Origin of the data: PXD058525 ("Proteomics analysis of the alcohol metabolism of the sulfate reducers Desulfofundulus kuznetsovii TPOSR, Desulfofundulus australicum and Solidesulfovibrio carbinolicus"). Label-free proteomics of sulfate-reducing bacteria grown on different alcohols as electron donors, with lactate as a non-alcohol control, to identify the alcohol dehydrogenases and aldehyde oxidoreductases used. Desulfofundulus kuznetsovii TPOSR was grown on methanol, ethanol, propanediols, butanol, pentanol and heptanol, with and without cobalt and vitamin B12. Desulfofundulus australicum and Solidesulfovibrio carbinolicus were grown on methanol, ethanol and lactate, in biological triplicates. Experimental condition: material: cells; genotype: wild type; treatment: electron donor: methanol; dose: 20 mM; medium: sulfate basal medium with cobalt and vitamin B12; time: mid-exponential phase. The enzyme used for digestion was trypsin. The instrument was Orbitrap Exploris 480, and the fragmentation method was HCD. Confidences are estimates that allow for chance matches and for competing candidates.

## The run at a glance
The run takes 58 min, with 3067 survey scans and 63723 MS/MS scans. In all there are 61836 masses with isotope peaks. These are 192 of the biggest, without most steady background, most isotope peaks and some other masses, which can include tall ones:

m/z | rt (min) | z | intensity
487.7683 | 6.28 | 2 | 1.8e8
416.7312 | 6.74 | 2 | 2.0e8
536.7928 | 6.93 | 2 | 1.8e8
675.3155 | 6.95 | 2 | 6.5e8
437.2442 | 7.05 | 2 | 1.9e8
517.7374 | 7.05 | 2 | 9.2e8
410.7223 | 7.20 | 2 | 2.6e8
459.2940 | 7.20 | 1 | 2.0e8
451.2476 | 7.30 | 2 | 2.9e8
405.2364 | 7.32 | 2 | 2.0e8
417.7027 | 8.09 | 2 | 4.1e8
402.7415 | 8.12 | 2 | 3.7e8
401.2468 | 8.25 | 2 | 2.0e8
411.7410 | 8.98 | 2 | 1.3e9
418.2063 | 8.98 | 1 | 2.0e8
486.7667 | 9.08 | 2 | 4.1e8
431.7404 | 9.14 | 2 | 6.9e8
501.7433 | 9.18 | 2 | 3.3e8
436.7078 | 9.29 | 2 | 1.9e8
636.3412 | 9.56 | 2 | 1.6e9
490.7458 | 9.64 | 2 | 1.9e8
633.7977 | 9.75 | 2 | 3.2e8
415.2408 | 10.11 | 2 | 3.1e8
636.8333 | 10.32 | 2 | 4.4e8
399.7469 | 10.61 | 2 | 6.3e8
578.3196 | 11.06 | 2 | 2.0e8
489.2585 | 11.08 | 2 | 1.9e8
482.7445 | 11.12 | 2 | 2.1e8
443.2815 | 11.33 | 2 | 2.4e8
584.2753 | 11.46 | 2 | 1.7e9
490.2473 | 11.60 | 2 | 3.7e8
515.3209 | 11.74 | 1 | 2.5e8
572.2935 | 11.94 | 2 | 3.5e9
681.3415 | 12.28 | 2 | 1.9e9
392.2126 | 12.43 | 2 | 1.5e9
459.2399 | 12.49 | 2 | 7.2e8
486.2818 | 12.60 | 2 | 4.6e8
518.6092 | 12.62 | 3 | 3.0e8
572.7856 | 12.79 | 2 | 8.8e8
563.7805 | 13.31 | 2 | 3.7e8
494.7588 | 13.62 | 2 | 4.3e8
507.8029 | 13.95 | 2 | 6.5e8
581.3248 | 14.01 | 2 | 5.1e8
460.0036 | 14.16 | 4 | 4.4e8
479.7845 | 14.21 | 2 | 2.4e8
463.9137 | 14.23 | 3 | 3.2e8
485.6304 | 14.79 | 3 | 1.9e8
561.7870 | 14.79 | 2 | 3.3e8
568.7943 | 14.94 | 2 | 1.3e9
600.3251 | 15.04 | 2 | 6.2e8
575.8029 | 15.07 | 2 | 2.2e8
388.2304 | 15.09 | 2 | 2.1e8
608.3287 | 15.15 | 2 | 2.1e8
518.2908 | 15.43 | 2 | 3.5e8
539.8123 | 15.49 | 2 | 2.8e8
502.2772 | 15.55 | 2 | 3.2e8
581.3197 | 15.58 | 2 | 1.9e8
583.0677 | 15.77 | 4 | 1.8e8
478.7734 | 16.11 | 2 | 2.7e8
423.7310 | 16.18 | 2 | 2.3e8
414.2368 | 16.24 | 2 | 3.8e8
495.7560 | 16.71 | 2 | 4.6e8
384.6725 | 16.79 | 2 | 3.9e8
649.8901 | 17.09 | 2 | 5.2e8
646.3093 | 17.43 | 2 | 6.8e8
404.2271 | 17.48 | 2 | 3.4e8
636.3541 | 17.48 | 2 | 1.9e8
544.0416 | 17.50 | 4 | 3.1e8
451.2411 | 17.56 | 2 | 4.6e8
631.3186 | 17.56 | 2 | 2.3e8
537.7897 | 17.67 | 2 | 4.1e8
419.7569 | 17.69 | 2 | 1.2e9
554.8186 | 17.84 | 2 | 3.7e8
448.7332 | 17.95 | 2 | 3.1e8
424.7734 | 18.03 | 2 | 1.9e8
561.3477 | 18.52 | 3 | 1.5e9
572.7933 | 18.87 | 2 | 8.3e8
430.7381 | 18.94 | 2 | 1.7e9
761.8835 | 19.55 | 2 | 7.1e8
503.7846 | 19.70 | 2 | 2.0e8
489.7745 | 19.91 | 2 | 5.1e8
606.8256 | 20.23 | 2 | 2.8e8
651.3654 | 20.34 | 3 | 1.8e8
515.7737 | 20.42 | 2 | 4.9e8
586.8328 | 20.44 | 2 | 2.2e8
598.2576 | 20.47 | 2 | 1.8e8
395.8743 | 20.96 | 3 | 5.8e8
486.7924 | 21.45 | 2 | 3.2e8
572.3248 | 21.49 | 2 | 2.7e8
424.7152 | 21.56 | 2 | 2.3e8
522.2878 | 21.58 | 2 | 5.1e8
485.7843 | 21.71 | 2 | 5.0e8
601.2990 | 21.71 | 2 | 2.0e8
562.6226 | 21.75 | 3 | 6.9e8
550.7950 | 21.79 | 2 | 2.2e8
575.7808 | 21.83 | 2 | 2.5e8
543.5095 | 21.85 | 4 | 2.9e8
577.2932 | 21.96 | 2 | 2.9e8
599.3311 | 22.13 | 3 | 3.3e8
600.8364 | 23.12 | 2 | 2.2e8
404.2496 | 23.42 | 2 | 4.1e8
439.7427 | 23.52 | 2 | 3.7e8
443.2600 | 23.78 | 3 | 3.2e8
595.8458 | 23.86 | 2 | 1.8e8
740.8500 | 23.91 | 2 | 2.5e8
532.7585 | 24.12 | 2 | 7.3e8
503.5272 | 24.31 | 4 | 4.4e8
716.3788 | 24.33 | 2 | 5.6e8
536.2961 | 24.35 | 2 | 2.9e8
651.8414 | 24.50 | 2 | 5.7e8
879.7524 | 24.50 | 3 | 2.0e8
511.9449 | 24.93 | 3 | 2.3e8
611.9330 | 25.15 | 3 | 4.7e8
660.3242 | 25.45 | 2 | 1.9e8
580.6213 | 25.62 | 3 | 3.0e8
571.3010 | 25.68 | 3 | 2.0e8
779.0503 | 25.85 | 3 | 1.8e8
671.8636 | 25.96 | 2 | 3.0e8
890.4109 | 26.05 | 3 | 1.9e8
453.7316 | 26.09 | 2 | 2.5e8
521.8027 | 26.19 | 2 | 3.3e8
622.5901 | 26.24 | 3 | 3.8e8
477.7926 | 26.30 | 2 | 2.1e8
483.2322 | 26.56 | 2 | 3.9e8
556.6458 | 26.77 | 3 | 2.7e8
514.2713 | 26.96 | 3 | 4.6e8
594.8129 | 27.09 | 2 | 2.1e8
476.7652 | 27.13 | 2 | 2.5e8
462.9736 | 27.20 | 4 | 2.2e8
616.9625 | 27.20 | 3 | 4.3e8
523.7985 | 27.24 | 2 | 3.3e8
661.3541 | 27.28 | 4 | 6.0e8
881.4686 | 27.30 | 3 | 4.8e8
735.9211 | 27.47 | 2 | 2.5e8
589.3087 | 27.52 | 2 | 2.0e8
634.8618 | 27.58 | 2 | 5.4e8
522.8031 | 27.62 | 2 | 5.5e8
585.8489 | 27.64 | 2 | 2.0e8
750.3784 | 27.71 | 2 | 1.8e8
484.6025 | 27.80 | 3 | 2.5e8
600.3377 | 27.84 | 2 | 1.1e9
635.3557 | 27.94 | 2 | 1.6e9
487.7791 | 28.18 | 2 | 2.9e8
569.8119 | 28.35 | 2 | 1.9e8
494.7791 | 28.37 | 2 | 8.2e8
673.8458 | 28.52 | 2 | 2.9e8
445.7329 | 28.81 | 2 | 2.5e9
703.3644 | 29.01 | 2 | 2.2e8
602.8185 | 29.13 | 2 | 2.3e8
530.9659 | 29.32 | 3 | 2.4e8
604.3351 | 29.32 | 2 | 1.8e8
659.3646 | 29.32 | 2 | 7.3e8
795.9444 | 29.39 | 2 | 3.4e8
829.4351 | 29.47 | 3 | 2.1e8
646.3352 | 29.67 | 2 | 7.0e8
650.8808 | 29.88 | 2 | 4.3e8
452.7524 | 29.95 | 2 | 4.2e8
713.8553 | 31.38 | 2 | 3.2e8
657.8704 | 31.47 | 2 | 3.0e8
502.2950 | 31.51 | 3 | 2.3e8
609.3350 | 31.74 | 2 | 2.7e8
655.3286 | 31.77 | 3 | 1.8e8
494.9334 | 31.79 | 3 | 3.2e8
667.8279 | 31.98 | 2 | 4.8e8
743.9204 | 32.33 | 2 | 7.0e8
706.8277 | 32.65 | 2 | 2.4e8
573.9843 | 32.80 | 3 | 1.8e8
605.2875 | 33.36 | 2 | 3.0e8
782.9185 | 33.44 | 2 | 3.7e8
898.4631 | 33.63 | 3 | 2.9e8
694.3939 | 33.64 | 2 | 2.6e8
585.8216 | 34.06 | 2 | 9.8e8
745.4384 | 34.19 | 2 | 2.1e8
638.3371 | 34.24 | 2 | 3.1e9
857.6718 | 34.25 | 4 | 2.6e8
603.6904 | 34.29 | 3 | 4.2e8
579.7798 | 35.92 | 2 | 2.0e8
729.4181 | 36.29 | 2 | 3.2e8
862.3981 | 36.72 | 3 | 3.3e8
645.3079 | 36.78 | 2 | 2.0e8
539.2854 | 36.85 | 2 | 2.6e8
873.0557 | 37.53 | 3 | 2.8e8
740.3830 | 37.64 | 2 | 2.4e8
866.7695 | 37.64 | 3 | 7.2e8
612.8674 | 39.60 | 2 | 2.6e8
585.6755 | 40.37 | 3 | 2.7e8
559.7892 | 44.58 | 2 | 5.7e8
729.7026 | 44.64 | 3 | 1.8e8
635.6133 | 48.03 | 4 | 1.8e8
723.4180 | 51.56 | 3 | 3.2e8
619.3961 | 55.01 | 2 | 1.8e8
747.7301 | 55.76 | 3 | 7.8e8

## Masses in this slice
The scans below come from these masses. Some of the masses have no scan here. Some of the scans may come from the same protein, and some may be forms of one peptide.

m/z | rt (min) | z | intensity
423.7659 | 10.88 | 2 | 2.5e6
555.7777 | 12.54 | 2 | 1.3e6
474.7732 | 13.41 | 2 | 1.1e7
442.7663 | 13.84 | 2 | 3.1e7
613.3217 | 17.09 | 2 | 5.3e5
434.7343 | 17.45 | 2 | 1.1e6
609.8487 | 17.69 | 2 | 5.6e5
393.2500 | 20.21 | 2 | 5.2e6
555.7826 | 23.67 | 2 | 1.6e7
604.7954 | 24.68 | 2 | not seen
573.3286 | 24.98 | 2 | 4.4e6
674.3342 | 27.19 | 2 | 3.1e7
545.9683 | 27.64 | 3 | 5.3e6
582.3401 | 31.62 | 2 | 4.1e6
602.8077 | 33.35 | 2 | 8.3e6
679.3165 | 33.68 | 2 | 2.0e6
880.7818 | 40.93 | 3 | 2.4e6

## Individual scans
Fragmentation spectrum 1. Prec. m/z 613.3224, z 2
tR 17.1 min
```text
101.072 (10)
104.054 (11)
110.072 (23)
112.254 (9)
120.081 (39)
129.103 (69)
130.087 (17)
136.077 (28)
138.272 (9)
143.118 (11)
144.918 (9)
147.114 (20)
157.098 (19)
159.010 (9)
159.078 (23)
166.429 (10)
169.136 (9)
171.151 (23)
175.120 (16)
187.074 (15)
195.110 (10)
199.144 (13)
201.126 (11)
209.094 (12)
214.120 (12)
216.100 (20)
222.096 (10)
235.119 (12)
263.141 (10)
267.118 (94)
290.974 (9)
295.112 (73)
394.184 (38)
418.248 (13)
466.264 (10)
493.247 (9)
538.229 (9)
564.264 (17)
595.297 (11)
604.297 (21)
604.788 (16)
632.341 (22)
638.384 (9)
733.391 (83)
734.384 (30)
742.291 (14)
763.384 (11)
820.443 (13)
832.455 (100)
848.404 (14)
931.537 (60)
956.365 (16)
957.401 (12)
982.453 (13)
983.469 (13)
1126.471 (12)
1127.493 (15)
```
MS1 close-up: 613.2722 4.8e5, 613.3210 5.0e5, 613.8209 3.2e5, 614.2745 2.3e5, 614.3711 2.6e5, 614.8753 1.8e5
Peptide: MYVVTVDRDK - almost certain
Interpreted peaks:
147.114  y1
418.248  y3
632.341  y5
733.391  y6
832.455  y7
931.537  y8
466.264  y8^2
295.112  b2
394.184  b3
493.247  b4
129.103  y1-H2O
130.087  y1-NH3
267.118  a2
171.151  int. VV-CO
199.144  int. VV
201.126  int. VT
263.141  int. YV
104.054  imm. M
136.077  imm. Y

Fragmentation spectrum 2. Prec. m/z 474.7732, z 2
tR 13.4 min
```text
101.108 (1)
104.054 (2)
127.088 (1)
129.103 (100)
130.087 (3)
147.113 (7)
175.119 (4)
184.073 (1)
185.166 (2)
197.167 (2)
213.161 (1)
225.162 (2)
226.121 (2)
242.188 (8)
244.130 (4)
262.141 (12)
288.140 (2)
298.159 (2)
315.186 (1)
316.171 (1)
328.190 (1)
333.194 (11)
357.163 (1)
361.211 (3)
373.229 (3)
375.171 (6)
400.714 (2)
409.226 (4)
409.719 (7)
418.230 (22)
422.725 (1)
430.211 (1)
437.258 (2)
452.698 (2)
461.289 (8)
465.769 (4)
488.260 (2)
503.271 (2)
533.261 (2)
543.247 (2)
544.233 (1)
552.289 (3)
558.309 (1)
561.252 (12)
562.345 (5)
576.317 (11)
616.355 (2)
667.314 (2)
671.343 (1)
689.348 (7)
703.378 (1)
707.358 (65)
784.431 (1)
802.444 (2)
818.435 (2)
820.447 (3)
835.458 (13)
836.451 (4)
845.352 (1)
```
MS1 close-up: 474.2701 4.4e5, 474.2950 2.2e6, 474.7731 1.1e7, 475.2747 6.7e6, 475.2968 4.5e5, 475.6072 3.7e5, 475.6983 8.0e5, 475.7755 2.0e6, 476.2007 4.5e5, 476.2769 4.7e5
Peptide: LKMDKWK - almost certain
Interpreted peaks:
147.113  y1
333.194  y2
461.289  y3
576.317  y4
707.358  y5
835.458  y6
418.230  y6^2
242.188  b2
373.229  b3
488.260  b4
616.355  b5
129.103  y1-H2O
130.087  y1-NH3
315.186  y2-H2O
316.171  y2-NH3
558.309  y4-H2O
689.348  y5-H2O
818.435  y6-NH3
409.226  y6-H2O^2
409.719  y6-NH3^2
225.162  b2-NH3
465.769  p-H2O^2
244.130  int. DK
375.171  int. KMD
430.211  int. DKW
503.271  int. KMDK
561.252  int. MDKW
101.108  imm. K
104.054  imm. M

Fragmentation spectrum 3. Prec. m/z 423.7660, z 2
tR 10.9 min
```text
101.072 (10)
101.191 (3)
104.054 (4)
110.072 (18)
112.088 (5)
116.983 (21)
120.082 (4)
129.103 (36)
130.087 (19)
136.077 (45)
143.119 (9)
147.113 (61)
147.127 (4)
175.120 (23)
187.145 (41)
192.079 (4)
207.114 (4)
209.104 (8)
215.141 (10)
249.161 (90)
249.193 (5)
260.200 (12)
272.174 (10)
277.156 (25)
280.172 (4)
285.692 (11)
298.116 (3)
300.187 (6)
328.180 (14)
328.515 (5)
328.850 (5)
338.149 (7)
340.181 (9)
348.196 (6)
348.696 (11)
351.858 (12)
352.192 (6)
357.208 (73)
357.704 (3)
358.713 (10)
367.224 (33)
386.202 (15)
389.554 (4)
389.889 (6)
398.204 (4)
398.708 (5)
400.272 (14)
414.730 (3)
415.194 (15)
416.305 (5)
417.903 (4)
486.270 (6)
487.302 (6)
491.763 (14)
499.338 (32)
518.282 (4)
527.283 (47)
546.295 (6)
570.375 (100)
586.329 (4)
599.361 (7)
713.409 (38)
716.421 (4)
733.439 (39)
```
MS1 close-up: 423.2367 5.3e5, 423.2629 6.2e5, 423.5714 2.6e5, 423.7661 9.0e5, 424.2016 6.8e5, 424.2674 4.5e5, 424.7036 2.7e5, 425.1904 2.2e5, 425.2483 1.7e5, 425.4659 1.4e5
Peptide: IYAVKPR - almost certain
Interpreted peaks:
175.120  y1
272.174  y2
400.272  y3
499.338  y4
570.375  y5
285.692  y5^2
733.439  y6
367.224  y6^2
277.156  b2
348.196  b3
716.421  y6-NH3
358.713  y6-NH3^2
249.161  a2
112.088  imm. R-NH3
136.077  imm. Y

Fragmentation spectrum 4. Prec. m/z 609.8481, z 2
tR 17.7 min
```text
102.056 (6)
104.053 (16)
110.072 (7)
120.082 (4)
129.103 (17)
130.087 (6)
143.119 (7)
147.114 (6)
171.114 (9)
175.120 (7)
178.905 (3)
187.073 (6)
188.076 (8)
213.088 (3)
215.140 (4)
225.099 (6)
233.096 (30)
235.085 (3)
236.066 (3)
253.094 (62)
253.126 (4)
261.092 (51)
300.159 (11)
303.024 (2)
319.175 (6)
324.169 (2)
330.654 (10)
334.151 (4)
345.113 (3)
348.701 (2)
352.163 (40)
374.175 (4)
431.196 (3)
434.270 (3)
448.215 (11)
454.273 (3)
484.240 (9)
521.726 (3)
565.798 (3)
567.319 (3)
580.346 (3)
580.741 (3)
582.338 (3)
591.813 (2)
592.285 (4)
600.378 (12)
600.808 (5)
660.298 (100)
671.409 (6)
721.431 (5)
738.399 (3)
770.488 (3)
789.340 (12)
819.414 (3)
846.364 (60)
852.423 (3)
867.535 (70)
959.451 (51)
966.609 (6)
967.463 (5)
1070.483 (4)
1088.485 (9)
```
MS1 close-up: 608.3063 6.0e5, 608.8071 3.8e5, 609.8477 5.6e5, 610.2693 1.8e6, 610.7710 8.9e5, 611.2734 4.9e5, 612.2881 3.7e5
Peptide: DHVPVAPSGVIK - almost certain
Interpreted peaks:
147.114  y1
600.378  y6
671.409  y7
770.488  y8
867.535  y9
434.270  y9^2
966.609  y10
253.094  b2
352.163  b3
129.103  y1-H2O
130.087  y1-NH3
235.085  b2-H2O
334.151  b3-H2O
225.099  a2
324.169  a3
110.072  imm. H
Further peaks fit a co-eluting peptide: MELGEPDESGR, 2+, precursor 610.27. Ions: y1 175.120, b2 261.092, y3 319.175, b3 374.175, b4 431.196, y4 448.215, y6 660.298, y7 789.340, y8 846.364, y9 959.451, y10 1088.485

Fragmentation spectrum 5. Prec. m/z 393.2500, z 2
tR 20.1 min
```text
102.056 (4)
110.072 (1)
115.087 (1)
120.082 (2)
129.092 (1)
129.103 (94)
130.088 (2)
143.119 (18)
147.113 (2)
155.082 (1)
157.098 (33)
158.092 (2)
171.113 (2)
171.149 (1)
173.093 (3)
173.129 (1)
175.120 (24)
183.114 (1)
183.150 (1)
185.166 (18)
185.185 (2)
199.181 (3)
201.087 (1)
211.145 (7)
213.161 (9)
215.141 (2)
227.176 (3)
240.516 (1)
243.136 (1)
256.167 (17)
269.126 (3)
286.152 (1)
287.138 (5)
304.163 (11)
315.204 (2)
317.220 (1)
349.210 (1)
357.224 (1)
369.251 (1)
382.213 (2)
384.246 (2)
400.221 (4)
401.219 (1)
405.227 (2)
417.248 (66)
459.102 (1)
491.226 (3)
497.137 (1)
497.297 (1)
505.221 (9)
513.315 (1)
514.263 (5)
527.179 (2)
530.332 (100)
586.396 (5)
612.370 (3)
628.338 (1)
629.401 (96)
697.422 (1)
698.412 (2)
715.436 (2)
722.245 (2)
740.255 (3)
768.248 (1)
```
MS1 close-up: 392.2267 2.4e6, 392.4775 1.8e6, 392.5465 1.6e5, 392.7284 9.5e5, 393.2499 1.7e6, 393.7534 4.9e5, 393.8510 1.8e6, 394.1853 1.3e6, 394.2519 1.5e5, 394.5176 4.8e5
Peptide: GVVLIER - almost certain
Interpreted peaks:
175.120  y1
304.163  y2
417.248  y3
530.332  y4
629.401  y5
315.204  y5^2
157.098  b2
256.167  b3
369.251  b4
158.092  y1-NH3
286.152  y2-H2O
287.138  y2-NH3
400.221  y3-NH3
612.370  y5-NH3
129.103  a2
384.246  p-H2O^2
185.166  int. VL-CO
199.181  int. LI-CO
213.161  int. VL
215.141  int. IE-CO
227.176  int. LI
243.136  int. IE
102.056  imm. E

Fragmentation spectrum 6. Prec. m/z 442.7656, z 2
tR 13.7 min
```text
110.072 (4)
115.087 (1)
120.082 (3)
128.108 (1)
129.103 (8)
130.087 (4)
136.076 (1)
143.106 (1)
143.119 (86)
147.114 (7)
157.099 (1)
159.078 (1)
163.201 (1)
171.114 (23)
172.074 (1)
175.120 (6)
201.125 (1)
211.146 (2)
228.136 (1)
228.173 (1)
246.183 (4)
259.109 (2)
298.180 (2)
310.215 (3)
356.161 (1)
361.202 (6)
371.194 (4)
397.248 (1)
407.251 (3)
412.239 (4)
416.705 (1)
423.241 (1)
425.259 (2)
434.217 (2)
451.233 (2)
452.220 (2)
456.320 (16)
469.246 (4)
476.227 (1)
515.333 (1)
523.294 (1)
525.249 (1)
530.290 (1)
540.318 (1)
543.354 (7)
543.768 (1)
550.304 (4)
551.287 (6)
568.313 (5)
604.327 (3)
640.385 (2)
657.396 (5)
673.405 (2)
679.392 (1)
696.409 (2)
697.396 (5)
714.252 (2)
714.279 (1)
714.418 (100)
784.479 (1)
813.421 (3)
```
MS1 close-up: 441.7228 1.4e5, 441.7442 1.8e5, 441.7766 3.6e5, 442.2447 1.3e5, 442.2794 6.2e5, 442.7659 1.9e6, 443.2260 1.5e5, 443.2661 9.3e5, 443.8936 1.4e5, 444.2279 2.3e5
Peptide: AVGNSPLVK - almost certain
Interpreted peaks:
147.114  y1
246.183  y2
456.320  y4
543.354  y5
657.396  y6
714.418  y7
407.251  y8^2
171.114  b2
228.136  b3
129.103  y1-H2O
130.087  y1-NH3
228.173  y2-H2O
696.409  y7-H2O
697.396  y7-NH3
143.119  a2
157.099  int. VG
172.074  int. GN
211.146  int. PL
298.180  int. SPL
310.215  int. PLV
356.161  int. GNSP
397.248  int. SPLV

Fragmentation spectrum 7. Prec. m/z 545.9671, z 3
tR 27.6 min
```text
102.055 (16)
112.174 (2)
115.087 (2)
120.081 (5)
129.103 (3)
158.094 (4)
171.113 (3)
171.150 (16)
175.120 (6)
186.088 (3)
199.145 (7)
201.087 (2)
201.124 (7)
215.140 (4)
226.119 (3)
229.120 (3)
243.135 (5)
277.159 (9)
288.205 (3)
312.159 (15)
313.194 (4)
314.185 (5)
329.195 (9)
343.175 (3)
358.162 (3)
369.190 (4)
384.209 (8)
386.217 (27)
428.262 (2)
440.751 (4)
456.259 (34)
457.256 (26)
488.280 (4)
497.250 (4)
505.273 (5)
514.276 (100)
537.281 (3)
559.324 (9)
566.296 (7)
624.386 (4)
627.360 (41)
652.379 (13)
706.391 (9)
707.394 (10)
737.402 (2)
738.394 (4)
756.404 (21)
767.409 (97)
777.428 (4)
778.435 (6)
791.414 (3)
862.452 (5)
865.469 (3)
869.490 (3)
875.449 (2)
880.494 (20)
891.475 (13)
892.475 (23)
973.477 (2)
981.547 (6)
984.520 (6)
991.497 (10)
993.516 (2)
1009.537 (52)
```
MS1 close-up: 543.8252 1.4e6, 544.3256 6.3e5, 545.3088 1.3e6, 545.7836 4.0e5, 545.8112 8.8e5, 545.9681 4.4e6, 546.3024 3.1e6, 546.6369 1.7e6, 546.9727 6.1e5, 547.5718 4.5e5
Peptide: RGEIPVDIELGAGPGR - almost certain
Interpreted peaks:
175.120  y1
329.195  y3
386.217  y4
457.256  y5
514.276  y6
627.360  y7
314.185  y7^2
756.404  y8
869.490  y9
984.520  y10
343.175  b3
456.259  b4
277.159  b5^2
652.379  b6
767.409  b7
384.209  b7^2
880.494  b8
440.751  b8^2
1009.537  b9
505.273  b9^2
158.094  y1-NH3
369.190  y4-NH3
497.250  y6-NH3
738.394  y8-H2O
428.262  a4
624.386  a6
981.547  a9
171.113  int. LG
186.088  int. GAG
201.124  int. DI-CO
215.140  int. EI-CO
226.119  int. AGP
229.120  int. DI
243.135  int. EI
312.159  int. PVD
358.162  int. DIE
102.055  imm. E
Further peaks fit a co-eluting peptide: VVNAFAAELR, 2+, precursor 545.31. Ions: b2 199.145, y2 288.205, y5 559.324, y6 706.391, y7 777.428, y8 891.475

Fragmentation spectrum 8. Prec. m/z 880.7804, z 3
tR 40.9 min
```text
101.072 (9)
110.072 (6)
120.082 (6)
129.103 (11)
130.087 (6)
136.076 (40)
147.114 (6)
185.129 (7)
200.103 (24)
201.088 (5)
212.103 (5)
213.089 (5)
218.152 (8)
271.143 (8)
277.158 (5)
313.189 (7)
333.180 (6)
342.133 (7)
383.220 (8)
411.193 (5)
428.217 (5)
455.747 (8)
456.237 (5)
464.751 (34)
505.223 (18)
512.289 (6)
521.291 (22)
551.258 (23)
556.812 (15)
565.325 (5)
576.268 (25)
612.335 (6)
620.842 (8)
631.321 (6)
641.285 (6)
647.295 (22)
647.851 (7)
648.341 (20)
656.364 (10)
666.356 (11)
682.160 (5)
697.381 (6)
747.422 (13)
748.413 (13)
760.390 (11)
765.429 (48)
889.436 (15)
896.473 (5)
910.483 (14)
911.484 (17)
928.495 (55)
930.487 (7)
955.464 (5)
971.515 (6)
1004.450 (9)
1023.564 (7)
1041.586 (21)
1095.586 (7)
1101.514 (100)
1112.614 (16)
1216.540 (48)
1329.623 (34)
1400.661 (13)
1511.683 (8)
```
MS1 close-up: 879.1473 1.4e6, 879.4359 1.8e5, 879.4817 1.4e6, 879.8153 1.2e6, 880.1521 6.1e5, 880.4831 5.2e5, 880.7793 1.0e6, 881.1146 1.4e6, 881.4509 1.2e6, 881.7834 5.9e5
Peptide: QHTLSVVYIAQALDPDELAAGDDAK - almost certain
Interpreted peaks:
147.114  y1
218.152  y2
333.180  y3
505.223  y5
576.268  y6
647.295  y7
760.390  y8
889.436  y9
1004.450  y10
1101.514  y11
551.258  y11^2
1216.540  y12
1329.623  y13
1400.661  y14
666.356  b6
765.429  b7
383.220  b7^2
928.495  b8
464.751  b8^2
1041.586  b9
521.291  b9^2
1112.614  b10
556.812  b10^2
620.842  b11^2
656.364  b12^2
129.103  y1-H2O
130.087  y1-NH3
1511.683  y15-NH3
648.341  b6-H2O
747.422  b7-H2O
748.413  b7-NH3
910.483  b8-H2O
911.484  b8-NH3
455.747  b8-H2O^2
456.237  b8-NH3^2
1023.564  b9-H2O
512.289  b9-H2O^2
1095.586  b10-NH3
612.335  b11-NH3^2
647.851  b12-NH3^2
101.072  a1
185.129  int. IA
200.103  int. AQ
213.089  int. DP
271.143  int. AQA
277.158  int. YI
313.189  int. IAQ
342.133  int. PDE
428.217  int. QALD
110.072  imm. H
136.076  imm. Y

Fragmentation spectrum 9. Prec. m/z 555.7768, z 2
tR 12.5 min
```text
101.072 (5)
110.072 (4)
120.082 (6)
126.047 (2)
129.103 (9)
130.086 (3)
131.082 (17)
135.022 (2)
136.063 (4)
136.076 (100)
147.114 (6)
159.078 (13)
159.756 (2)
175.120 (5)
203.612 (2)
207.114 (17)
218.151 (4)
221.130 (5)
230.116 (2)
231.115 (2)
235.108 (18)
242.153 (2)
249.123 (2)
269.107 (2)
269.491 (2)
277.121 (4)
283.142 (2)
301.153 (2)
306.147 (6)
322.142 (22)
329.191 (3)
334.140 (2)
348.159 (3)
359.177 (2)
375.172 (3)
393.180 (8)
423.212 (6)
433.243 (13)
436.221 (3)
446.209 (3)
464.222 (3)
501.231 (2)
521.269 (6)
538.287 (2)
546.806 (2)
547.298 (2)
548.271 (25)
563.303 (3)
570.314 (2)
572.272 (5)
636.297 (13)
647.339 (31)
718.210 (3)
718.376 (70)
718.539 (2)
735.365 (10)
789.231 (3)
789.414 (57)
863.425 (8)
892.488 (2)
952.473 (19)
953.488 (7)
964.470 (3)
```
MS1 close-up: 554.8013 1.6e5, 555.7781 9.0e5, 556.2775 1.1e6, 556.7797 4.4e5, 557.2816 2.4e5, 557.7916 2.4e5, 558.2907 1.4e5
Peptide: SAYAAVDSQAK - almost certain
Interpreted peaks:
147.114  y1
218.151  y2
433.243  y4
548.271  y5
647.339  y6
718.376  y7
789.414  y8
952.473  y9
159.078  b2
322.142  b3
393.180  b4
129.103  y1-H2O
130.086  y1-NH3
375.172  b4-H2O
446.209  b5-H2O
131.082  a2
207.114  int. AY-CO
235.108  int. AY
242.153  int. AAV
306.147  int. AYA
101.072  imm. Q
136.076  imm. Y

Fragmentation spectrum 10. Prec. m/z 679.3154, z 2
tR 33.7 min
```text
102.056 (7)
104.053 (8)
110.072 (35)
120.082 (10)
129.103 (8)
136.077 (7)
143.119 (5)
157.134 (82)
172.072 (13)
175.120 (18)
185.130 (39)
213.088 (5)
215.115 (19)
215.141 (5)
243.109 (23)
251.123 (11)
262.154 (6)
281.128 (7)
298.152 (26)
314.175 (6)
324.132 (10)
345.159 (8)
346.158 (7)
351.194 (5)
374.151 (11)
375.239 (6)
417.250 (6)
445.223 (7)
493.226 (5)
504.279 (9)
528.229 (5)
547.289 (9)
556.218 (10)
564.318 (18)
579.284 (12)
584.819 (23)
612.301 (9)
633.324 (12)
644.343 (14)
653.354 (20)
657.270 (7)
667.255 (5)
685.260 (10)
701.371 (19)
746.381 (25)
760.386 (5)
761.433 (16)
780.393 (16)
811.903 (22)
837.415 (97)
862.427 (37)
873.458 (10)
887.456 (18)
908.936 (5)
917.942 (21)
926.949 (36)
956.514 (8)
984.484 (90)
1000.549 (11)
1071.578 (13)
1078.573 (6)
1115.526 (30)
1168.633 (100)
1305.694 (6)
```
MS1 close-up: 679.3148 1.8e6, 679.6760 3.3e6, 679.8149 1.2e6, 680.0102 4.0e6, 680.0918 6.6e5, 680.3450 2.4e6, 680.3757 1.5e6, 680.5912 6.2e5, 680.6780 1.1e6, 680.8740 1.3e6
Peptide: GGGAMFGFEEISR - almost certain
Interpreted peaks:
175.120  y1
262.154  y2
375.239  y3
504.279  y4
633.324  y5
780.393  y6
837.415  y7
984.484  y8
1115.526  y9
172.072  b3
243.109  b4
374.151  b5
215.115  a4
346.158  a5
102.056  imm. E
104.053  imm. M
120.082  imm. F
Further peaks fit a co-eluting peptide: ALETMGEHPALWHFLER, 3+, precursor 679.68. Ions: b2 185.130, b3 314.175, y3 417.250, y4 564.318, y6 887.456, y8 1071.578, y9 1168.633, y10 1305.694

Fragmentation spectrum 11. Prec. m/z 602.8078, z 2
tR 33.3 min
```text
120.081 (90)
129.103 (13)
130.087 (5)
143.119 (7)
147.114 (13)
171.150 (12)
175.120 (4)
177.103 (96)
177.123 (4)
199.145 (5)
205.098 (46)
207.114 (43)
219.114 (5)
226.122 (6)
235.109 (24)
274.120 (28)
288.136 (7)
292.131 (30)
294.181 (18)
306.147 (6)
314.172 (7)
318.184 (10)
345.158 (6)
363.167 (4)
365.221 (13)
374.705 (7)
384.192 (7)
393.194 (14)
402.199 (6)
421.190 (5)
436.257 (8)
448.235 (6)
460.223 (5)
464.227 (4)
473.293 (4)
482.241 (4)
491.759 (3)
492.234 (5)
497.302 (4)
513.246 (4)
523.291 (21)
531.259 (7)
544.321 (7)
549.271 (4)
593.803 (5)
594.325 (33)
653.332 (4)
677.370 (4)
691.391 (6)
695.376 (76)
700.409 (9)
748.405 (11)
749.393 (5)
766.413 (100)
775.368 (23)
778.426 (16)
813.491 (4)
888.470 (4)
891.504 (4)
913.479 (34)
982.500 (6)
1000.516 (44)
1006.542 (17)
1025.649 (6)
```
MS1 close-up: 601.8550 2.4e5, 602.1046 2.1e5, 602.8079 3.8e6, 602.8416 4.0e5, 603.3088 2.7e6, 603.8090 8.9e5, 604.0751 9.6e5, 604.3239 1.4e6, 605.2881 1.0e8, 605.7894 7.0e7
Peptide: GFSFATASAAFK - almost certain
Interpreted peaks:
147.114  y1
294.181  y2
365.221  y3
436.257  y4
523.291  y5
594.325  y6
695.376  y7
766.413  y8
913.479  y9
1000.516  y10
205.098  b2
292.131  b3
129.103  y1-H2O
130.087  y1-NH3
677.370  y7-H2O
748.405  y8-H2O
749.393  y8-NH3
374.705  y8-H2O^2
448.235  y9-H2O^2
982.500  y10-H2O
491.759  y10-H2O^2
274.120  b3-H2O
421.190  b4-H2O
177.103  a2
593.803  p-H2O^2
207.114  int. FS-CO
219.114  int. FA
235.109  int. FS
288.136  int. SFA-H2O
306.147  int. SFA
120.081  imm. F
Further peaks fit a co-eluting peptide: VVDLSFAGGLAR, 2+, precursor 602.84. Ions: y1 175.120, b2 199.145, b3 314.172, y6 544.321, y7 691.391, y8 778.426, y9 891.504, y10 1006.542

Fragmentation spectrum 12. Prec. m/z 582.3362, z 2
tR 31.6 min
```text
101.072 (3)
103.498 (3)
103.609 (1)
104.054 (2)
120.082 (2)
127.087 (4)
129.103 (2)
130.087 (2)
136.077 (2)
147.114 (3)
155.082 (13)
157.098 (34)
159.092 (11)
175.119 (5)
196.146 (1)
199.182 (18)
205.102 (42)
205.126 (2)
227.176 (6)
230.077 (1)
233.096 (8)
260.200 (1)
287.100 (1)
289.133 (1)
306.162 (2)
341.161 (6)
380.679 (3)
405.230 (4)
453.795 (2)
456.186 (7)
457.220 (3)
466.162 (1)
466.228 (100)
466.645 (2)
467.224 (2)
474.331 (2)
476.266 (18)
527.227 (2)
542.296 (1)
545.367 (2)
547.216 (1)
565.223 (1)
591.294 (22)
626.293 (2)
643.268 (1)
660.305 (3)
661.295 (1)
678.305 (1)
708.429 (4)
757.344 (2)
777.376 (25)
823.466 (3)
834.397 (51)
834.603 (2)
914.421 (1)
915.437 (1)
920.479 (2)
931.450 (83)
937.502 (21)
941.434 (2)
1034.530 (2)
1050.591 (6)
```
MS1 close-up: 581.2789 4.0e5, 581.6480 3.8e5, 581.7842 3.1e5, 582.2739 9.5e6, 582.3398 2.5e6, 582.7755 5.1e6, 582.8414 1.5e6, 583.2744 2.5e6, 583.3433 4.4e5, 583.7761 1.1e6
Peptide: ILNDYATLLK - highly likely
Interpreted peaks:
147.114  y1
260.200  y2
474.331  y4
545.367  y5
708.429  y6
823.466  y7
937.502  y8
1050.591  y9
227.176  b2
129.103  y1-H2O
130.087  y1-NH3
920.479  y8-NH3
199.182  a2
136.077  imm. Y

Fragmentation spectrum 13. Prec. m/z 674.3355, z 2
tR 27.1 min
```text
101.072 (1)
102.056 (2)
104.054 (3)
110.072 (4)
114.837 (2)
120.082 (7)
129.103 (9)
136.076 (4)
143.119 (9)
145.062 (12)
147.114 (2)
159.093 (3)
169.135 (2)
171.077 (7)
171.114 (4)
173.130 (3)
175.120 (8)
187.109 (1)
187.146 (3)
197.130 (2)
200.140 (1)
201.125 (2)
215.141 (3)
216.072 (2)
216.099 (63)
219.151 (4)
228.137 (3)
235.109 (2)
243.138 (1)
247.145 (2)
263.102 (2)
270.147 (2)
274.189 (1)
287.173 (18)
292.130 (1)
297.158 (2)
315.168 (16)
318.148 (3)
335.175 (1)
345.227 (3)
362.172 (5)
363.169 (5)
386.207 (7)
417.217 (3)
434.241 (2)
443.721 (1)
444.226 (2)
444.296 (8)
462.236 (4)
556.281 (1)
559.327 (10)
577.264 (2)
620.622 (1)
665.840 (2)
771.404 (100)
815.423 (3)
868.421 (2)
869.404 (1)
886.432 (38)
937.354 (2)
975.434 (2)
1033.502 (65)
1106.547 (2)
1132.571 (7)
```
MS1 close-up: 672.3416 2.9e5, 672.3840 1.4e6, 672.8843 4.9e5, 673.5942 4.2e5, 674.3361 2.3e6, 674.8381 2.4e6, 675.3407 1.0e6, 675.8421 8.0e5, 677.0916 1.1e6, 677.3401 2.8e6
Peptide: SGAVFDPDDVAVR - almost certain
Interpreted peaks:
175.120  y1
274.189  y2
345.227  y3
444.296  y4
559.327  y5
771.404  y7
386.207  y7^2
886.432  y8
443.721  y8^2
1033.502  y9
1132.571  y10
145.062  b2
216.099  b3
315.168  b4
462.236  b5
577.264  b6
868.421  y8-H2O
869.404  y8-NH3
297.158  b4-H2O
444.226  b5-H2O
287.173  a4
434.241  a5
143.119  int. AV-CO
171.114  int. AV
219.151  int. VF-CO
228.137  int. GAV
235.109  int. FD-CO
247.145  int. VF
263.102  int. FD
362.172  int. VFD
120.082  imm. F

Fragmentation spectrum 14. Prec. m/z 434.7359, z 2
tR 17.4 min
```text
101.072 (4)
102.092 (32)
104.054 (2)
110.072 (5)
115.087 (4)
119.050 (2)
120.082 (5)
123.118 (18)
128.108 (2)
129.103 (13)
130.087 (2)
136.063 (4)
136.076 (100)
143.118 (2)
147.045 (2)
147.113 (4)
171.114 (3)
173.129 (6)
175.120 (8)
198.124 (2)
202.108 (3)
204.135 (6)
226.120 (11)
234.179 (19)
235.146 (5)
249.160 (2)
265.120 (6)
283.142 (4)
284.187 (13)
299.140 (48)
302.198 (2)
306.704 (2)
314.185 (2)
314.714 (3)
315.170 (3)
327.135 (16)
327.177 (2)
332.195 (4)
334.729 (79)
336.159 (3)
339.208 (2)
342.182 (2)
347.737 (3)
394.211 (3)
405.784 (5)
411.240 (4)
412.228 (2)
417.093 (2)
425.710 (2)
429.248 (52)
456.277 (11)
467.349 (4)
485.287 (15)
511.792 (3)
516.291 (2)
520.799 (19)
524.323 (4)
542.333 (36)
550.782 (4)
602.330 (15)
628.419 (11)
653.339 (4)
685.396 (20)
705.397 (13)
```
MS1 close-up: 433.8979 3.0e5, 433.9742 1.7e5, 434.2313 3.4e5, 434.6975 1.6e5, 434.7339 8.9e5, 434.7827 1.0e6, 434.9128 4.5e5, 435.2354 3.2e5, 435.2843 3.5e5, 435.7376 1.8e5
Peptide: YYLPQGK - almost certain
Interpreted peaks:
147.113  y1
204.135  y2
332.195  y3
429.248  y4
542.333  y5
705.397  y6
327.135  b2
129.103  y1-H2O
130.087  y1-NH3
314.185  y3-H2O
315.170  y3-NH3
411.240  y4-H2O
299.140  a2
412.228  a3
198.124  int. PQ-CO
226.120  int. PQ
283.142  int. PQG
101.072  imm. Q
136.076  imm. Y

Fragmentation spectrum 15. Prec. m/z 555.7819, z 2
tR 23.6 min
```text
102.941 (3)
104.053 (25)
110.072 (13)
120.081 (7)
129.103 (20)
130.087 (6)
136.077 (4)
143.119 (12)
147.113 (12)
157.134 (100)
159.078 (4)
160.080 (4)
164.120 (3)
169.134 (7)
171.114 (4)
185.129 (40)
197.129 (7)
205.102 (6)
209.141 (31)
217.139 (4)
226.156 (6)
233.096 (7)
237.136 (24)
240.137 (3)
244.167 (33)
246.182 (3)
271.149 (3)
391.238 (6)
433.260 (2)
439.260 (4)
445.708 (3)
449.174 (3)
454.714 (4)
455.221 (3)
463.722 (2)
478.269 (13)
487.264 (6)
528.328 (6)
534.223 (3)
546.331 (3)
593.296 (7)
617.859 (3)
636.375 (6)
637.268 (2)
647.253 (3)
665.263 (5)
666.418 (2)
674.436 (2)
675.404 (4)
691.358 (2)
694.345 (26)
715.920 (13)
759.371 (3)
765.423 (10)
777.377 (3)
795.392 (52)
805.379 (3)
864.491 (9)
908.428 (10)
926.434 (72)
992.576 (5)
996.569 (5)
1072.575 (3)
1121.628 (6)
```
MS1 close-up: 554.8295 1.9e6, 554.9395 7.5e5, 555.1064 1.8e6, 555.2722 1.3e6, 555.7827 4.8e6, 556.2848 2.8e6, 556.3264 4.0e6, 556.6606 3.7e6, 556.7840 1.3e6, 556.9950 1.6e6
Peptide: AIMTTDSFPK - almost certain
Interpreted peaks:
147.113  y1
244.167  y2
391.238  y3
478.269  y4
593.296  y5
694.345  y6
795.392  y7
926.434  y8
463.722  y8^2
185.129  b2
129.103  y1-H2O
130.087  y1-NH3
226.156  y2-H2O
777.377  y7-H2O
908.428  y8-H2O
454.714  y8-H2O^2
157.134  a2
205.102  int. MT-CO
233.096  int. MT
449.174  int. MTTD
104.053  imm. M
120.081  imm. F
Further peaks fit a co-eluting peptide: HVPVIEKVEGGYLVK, 3+, precursor 556.33. Ions: b2 237.136, y2 246.182, b4 433.260, y6 636.375, y7 765.423, y8 864.491, y10 1121.628

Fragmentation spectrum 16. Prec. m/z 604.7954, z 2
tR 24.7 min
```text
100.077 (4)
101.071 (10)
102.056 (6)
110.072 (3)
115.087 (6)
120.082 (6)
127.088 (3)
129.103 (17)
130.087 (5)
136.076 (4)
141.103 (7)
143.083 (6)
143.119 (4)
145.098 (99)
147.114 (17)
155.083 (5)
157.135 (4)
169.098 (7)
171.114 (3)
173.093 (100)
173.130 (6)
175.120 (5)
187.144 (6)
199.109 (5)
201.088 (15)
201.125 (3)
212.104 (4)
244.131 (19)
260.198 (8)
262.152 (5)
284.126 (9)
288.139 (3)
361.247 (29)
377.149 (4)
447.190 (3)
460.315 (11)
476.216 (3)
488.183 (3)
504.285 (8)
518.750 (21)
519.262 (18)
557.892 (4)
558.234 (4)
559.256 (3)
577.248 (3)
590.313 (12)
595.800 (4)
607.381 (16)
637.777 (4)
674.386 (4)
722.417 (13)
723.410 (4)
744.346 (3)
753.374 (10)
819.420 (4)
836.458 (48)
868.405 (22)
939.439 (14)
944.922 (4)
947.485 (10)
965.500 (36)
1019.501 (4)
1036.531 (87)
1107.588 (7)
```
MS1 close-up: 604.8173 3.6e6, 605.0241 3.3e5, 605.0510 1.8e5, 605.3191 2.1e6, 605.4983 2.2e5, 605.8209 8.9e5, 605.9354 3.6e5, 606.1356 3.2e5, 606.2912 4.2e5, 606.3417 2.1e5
Peptide: ATPADYAAMAAR - almost certain
Interpreted peaks:
175.120  y1
590.313  y6
753.374  y7
868.405  y8
939.439  y9
518.750  y10^2
173.093  b2
155.083  b2-H2O
145.098  a2
284.126  int. PAD
447.190  int. PADY
136.076  imm. Y
Further peaks fit a co-eluting peptide: TAAENDFVTLK, 2+, precursor 604.82. Ions: y1 147.114, b3 244.131, y2 260.198, y3 361.247, y4 460.315, y5 607.381, y6 722.417, y7 836.458, y8 965.500, y9 1036.531

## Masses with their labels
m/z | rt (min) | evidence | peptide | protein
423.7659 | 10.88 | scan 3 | IYAVKPR | Chitin deacetylase (A0A4P6HTD0)
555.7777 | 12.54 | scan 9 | SAYAAVDSQAK | Chitin deacetylase (A0A4P6HTD0)
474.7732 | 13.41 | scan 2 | LKMDKWK | argJ
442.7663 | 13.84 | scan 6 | AVGNSPLVK | argJ
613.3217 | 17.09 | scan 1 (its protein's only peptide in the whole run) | MYVVTVDRDK | Ferredoxin (A0A6N7ISX8) (rests on one peptide)
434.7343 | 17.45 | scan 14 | YYLPQGK | Chitin deacetylase (A0A4P6HTD0)
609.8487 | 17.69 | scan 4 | DHVPVAPSGVIK | Chitin deacetylase (A0A4P6HTD0)
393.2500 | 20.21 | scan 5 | GVVLIER | NUDIX hydrolase (A0A4P6I5V6)
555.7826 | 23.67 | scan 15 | AIMTTDSFPK | argJ
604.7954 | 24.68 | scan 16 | ATPADYAAMAAR | Chitin deacetylase (A0A4P6HTD0)
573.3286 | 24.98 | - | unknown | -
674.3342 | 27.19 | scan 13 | SGAVFDPDDVAVR | argJ
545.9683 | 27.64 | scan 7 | RGEIPVDIELGAGPGR | argJ
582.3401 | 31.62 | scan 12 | ILNDYATLLK | NUDIX hydrolase (A0A4P6I5V6)
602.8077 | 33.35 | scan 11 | GFSFATASAAFK | argJ
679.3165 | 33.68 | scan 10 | GGGAMFGFEEISR | Chemotaxis protein CheA (A0A4P6HMV1)
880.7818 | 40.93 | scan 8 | QHTLSVVYIAQALDPDELAAGDDAK | NUDIX hydrolase (A0A4P6I5V6)

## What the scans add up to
- Scans 2, 6, 7, 11, 13 and 15: 6 peptides of Arginine biosynthesis bifunctional protein ArgJ (argJ, A0A4P6HY75, Solidesulfovibrio carbinolicus). These scans cover residues 11-22, 121-127, 148-157, 297-305, 325-337 and 364-379 of its 400 residues.
- Scans 3, 4, 9, 14 and 16: 5 peptides of Chitin deacetylase (C3Y92_16250, A0A4P6HTD0, Solidesulfovibrio carbinolicus). These scans cover residues 84-95, 108-119, 129-139, 288-294 and 375-381 of its 381 residues.
- Scans 5, 8 and 12: 3 peptides of NUDIX hydrolase (C3Y92_11015, A0A4P6I5V6, Solidesulfovibrio carbinolicus). These scans cover residues 34-40, 94-118 and 139-148 of its 153 residues.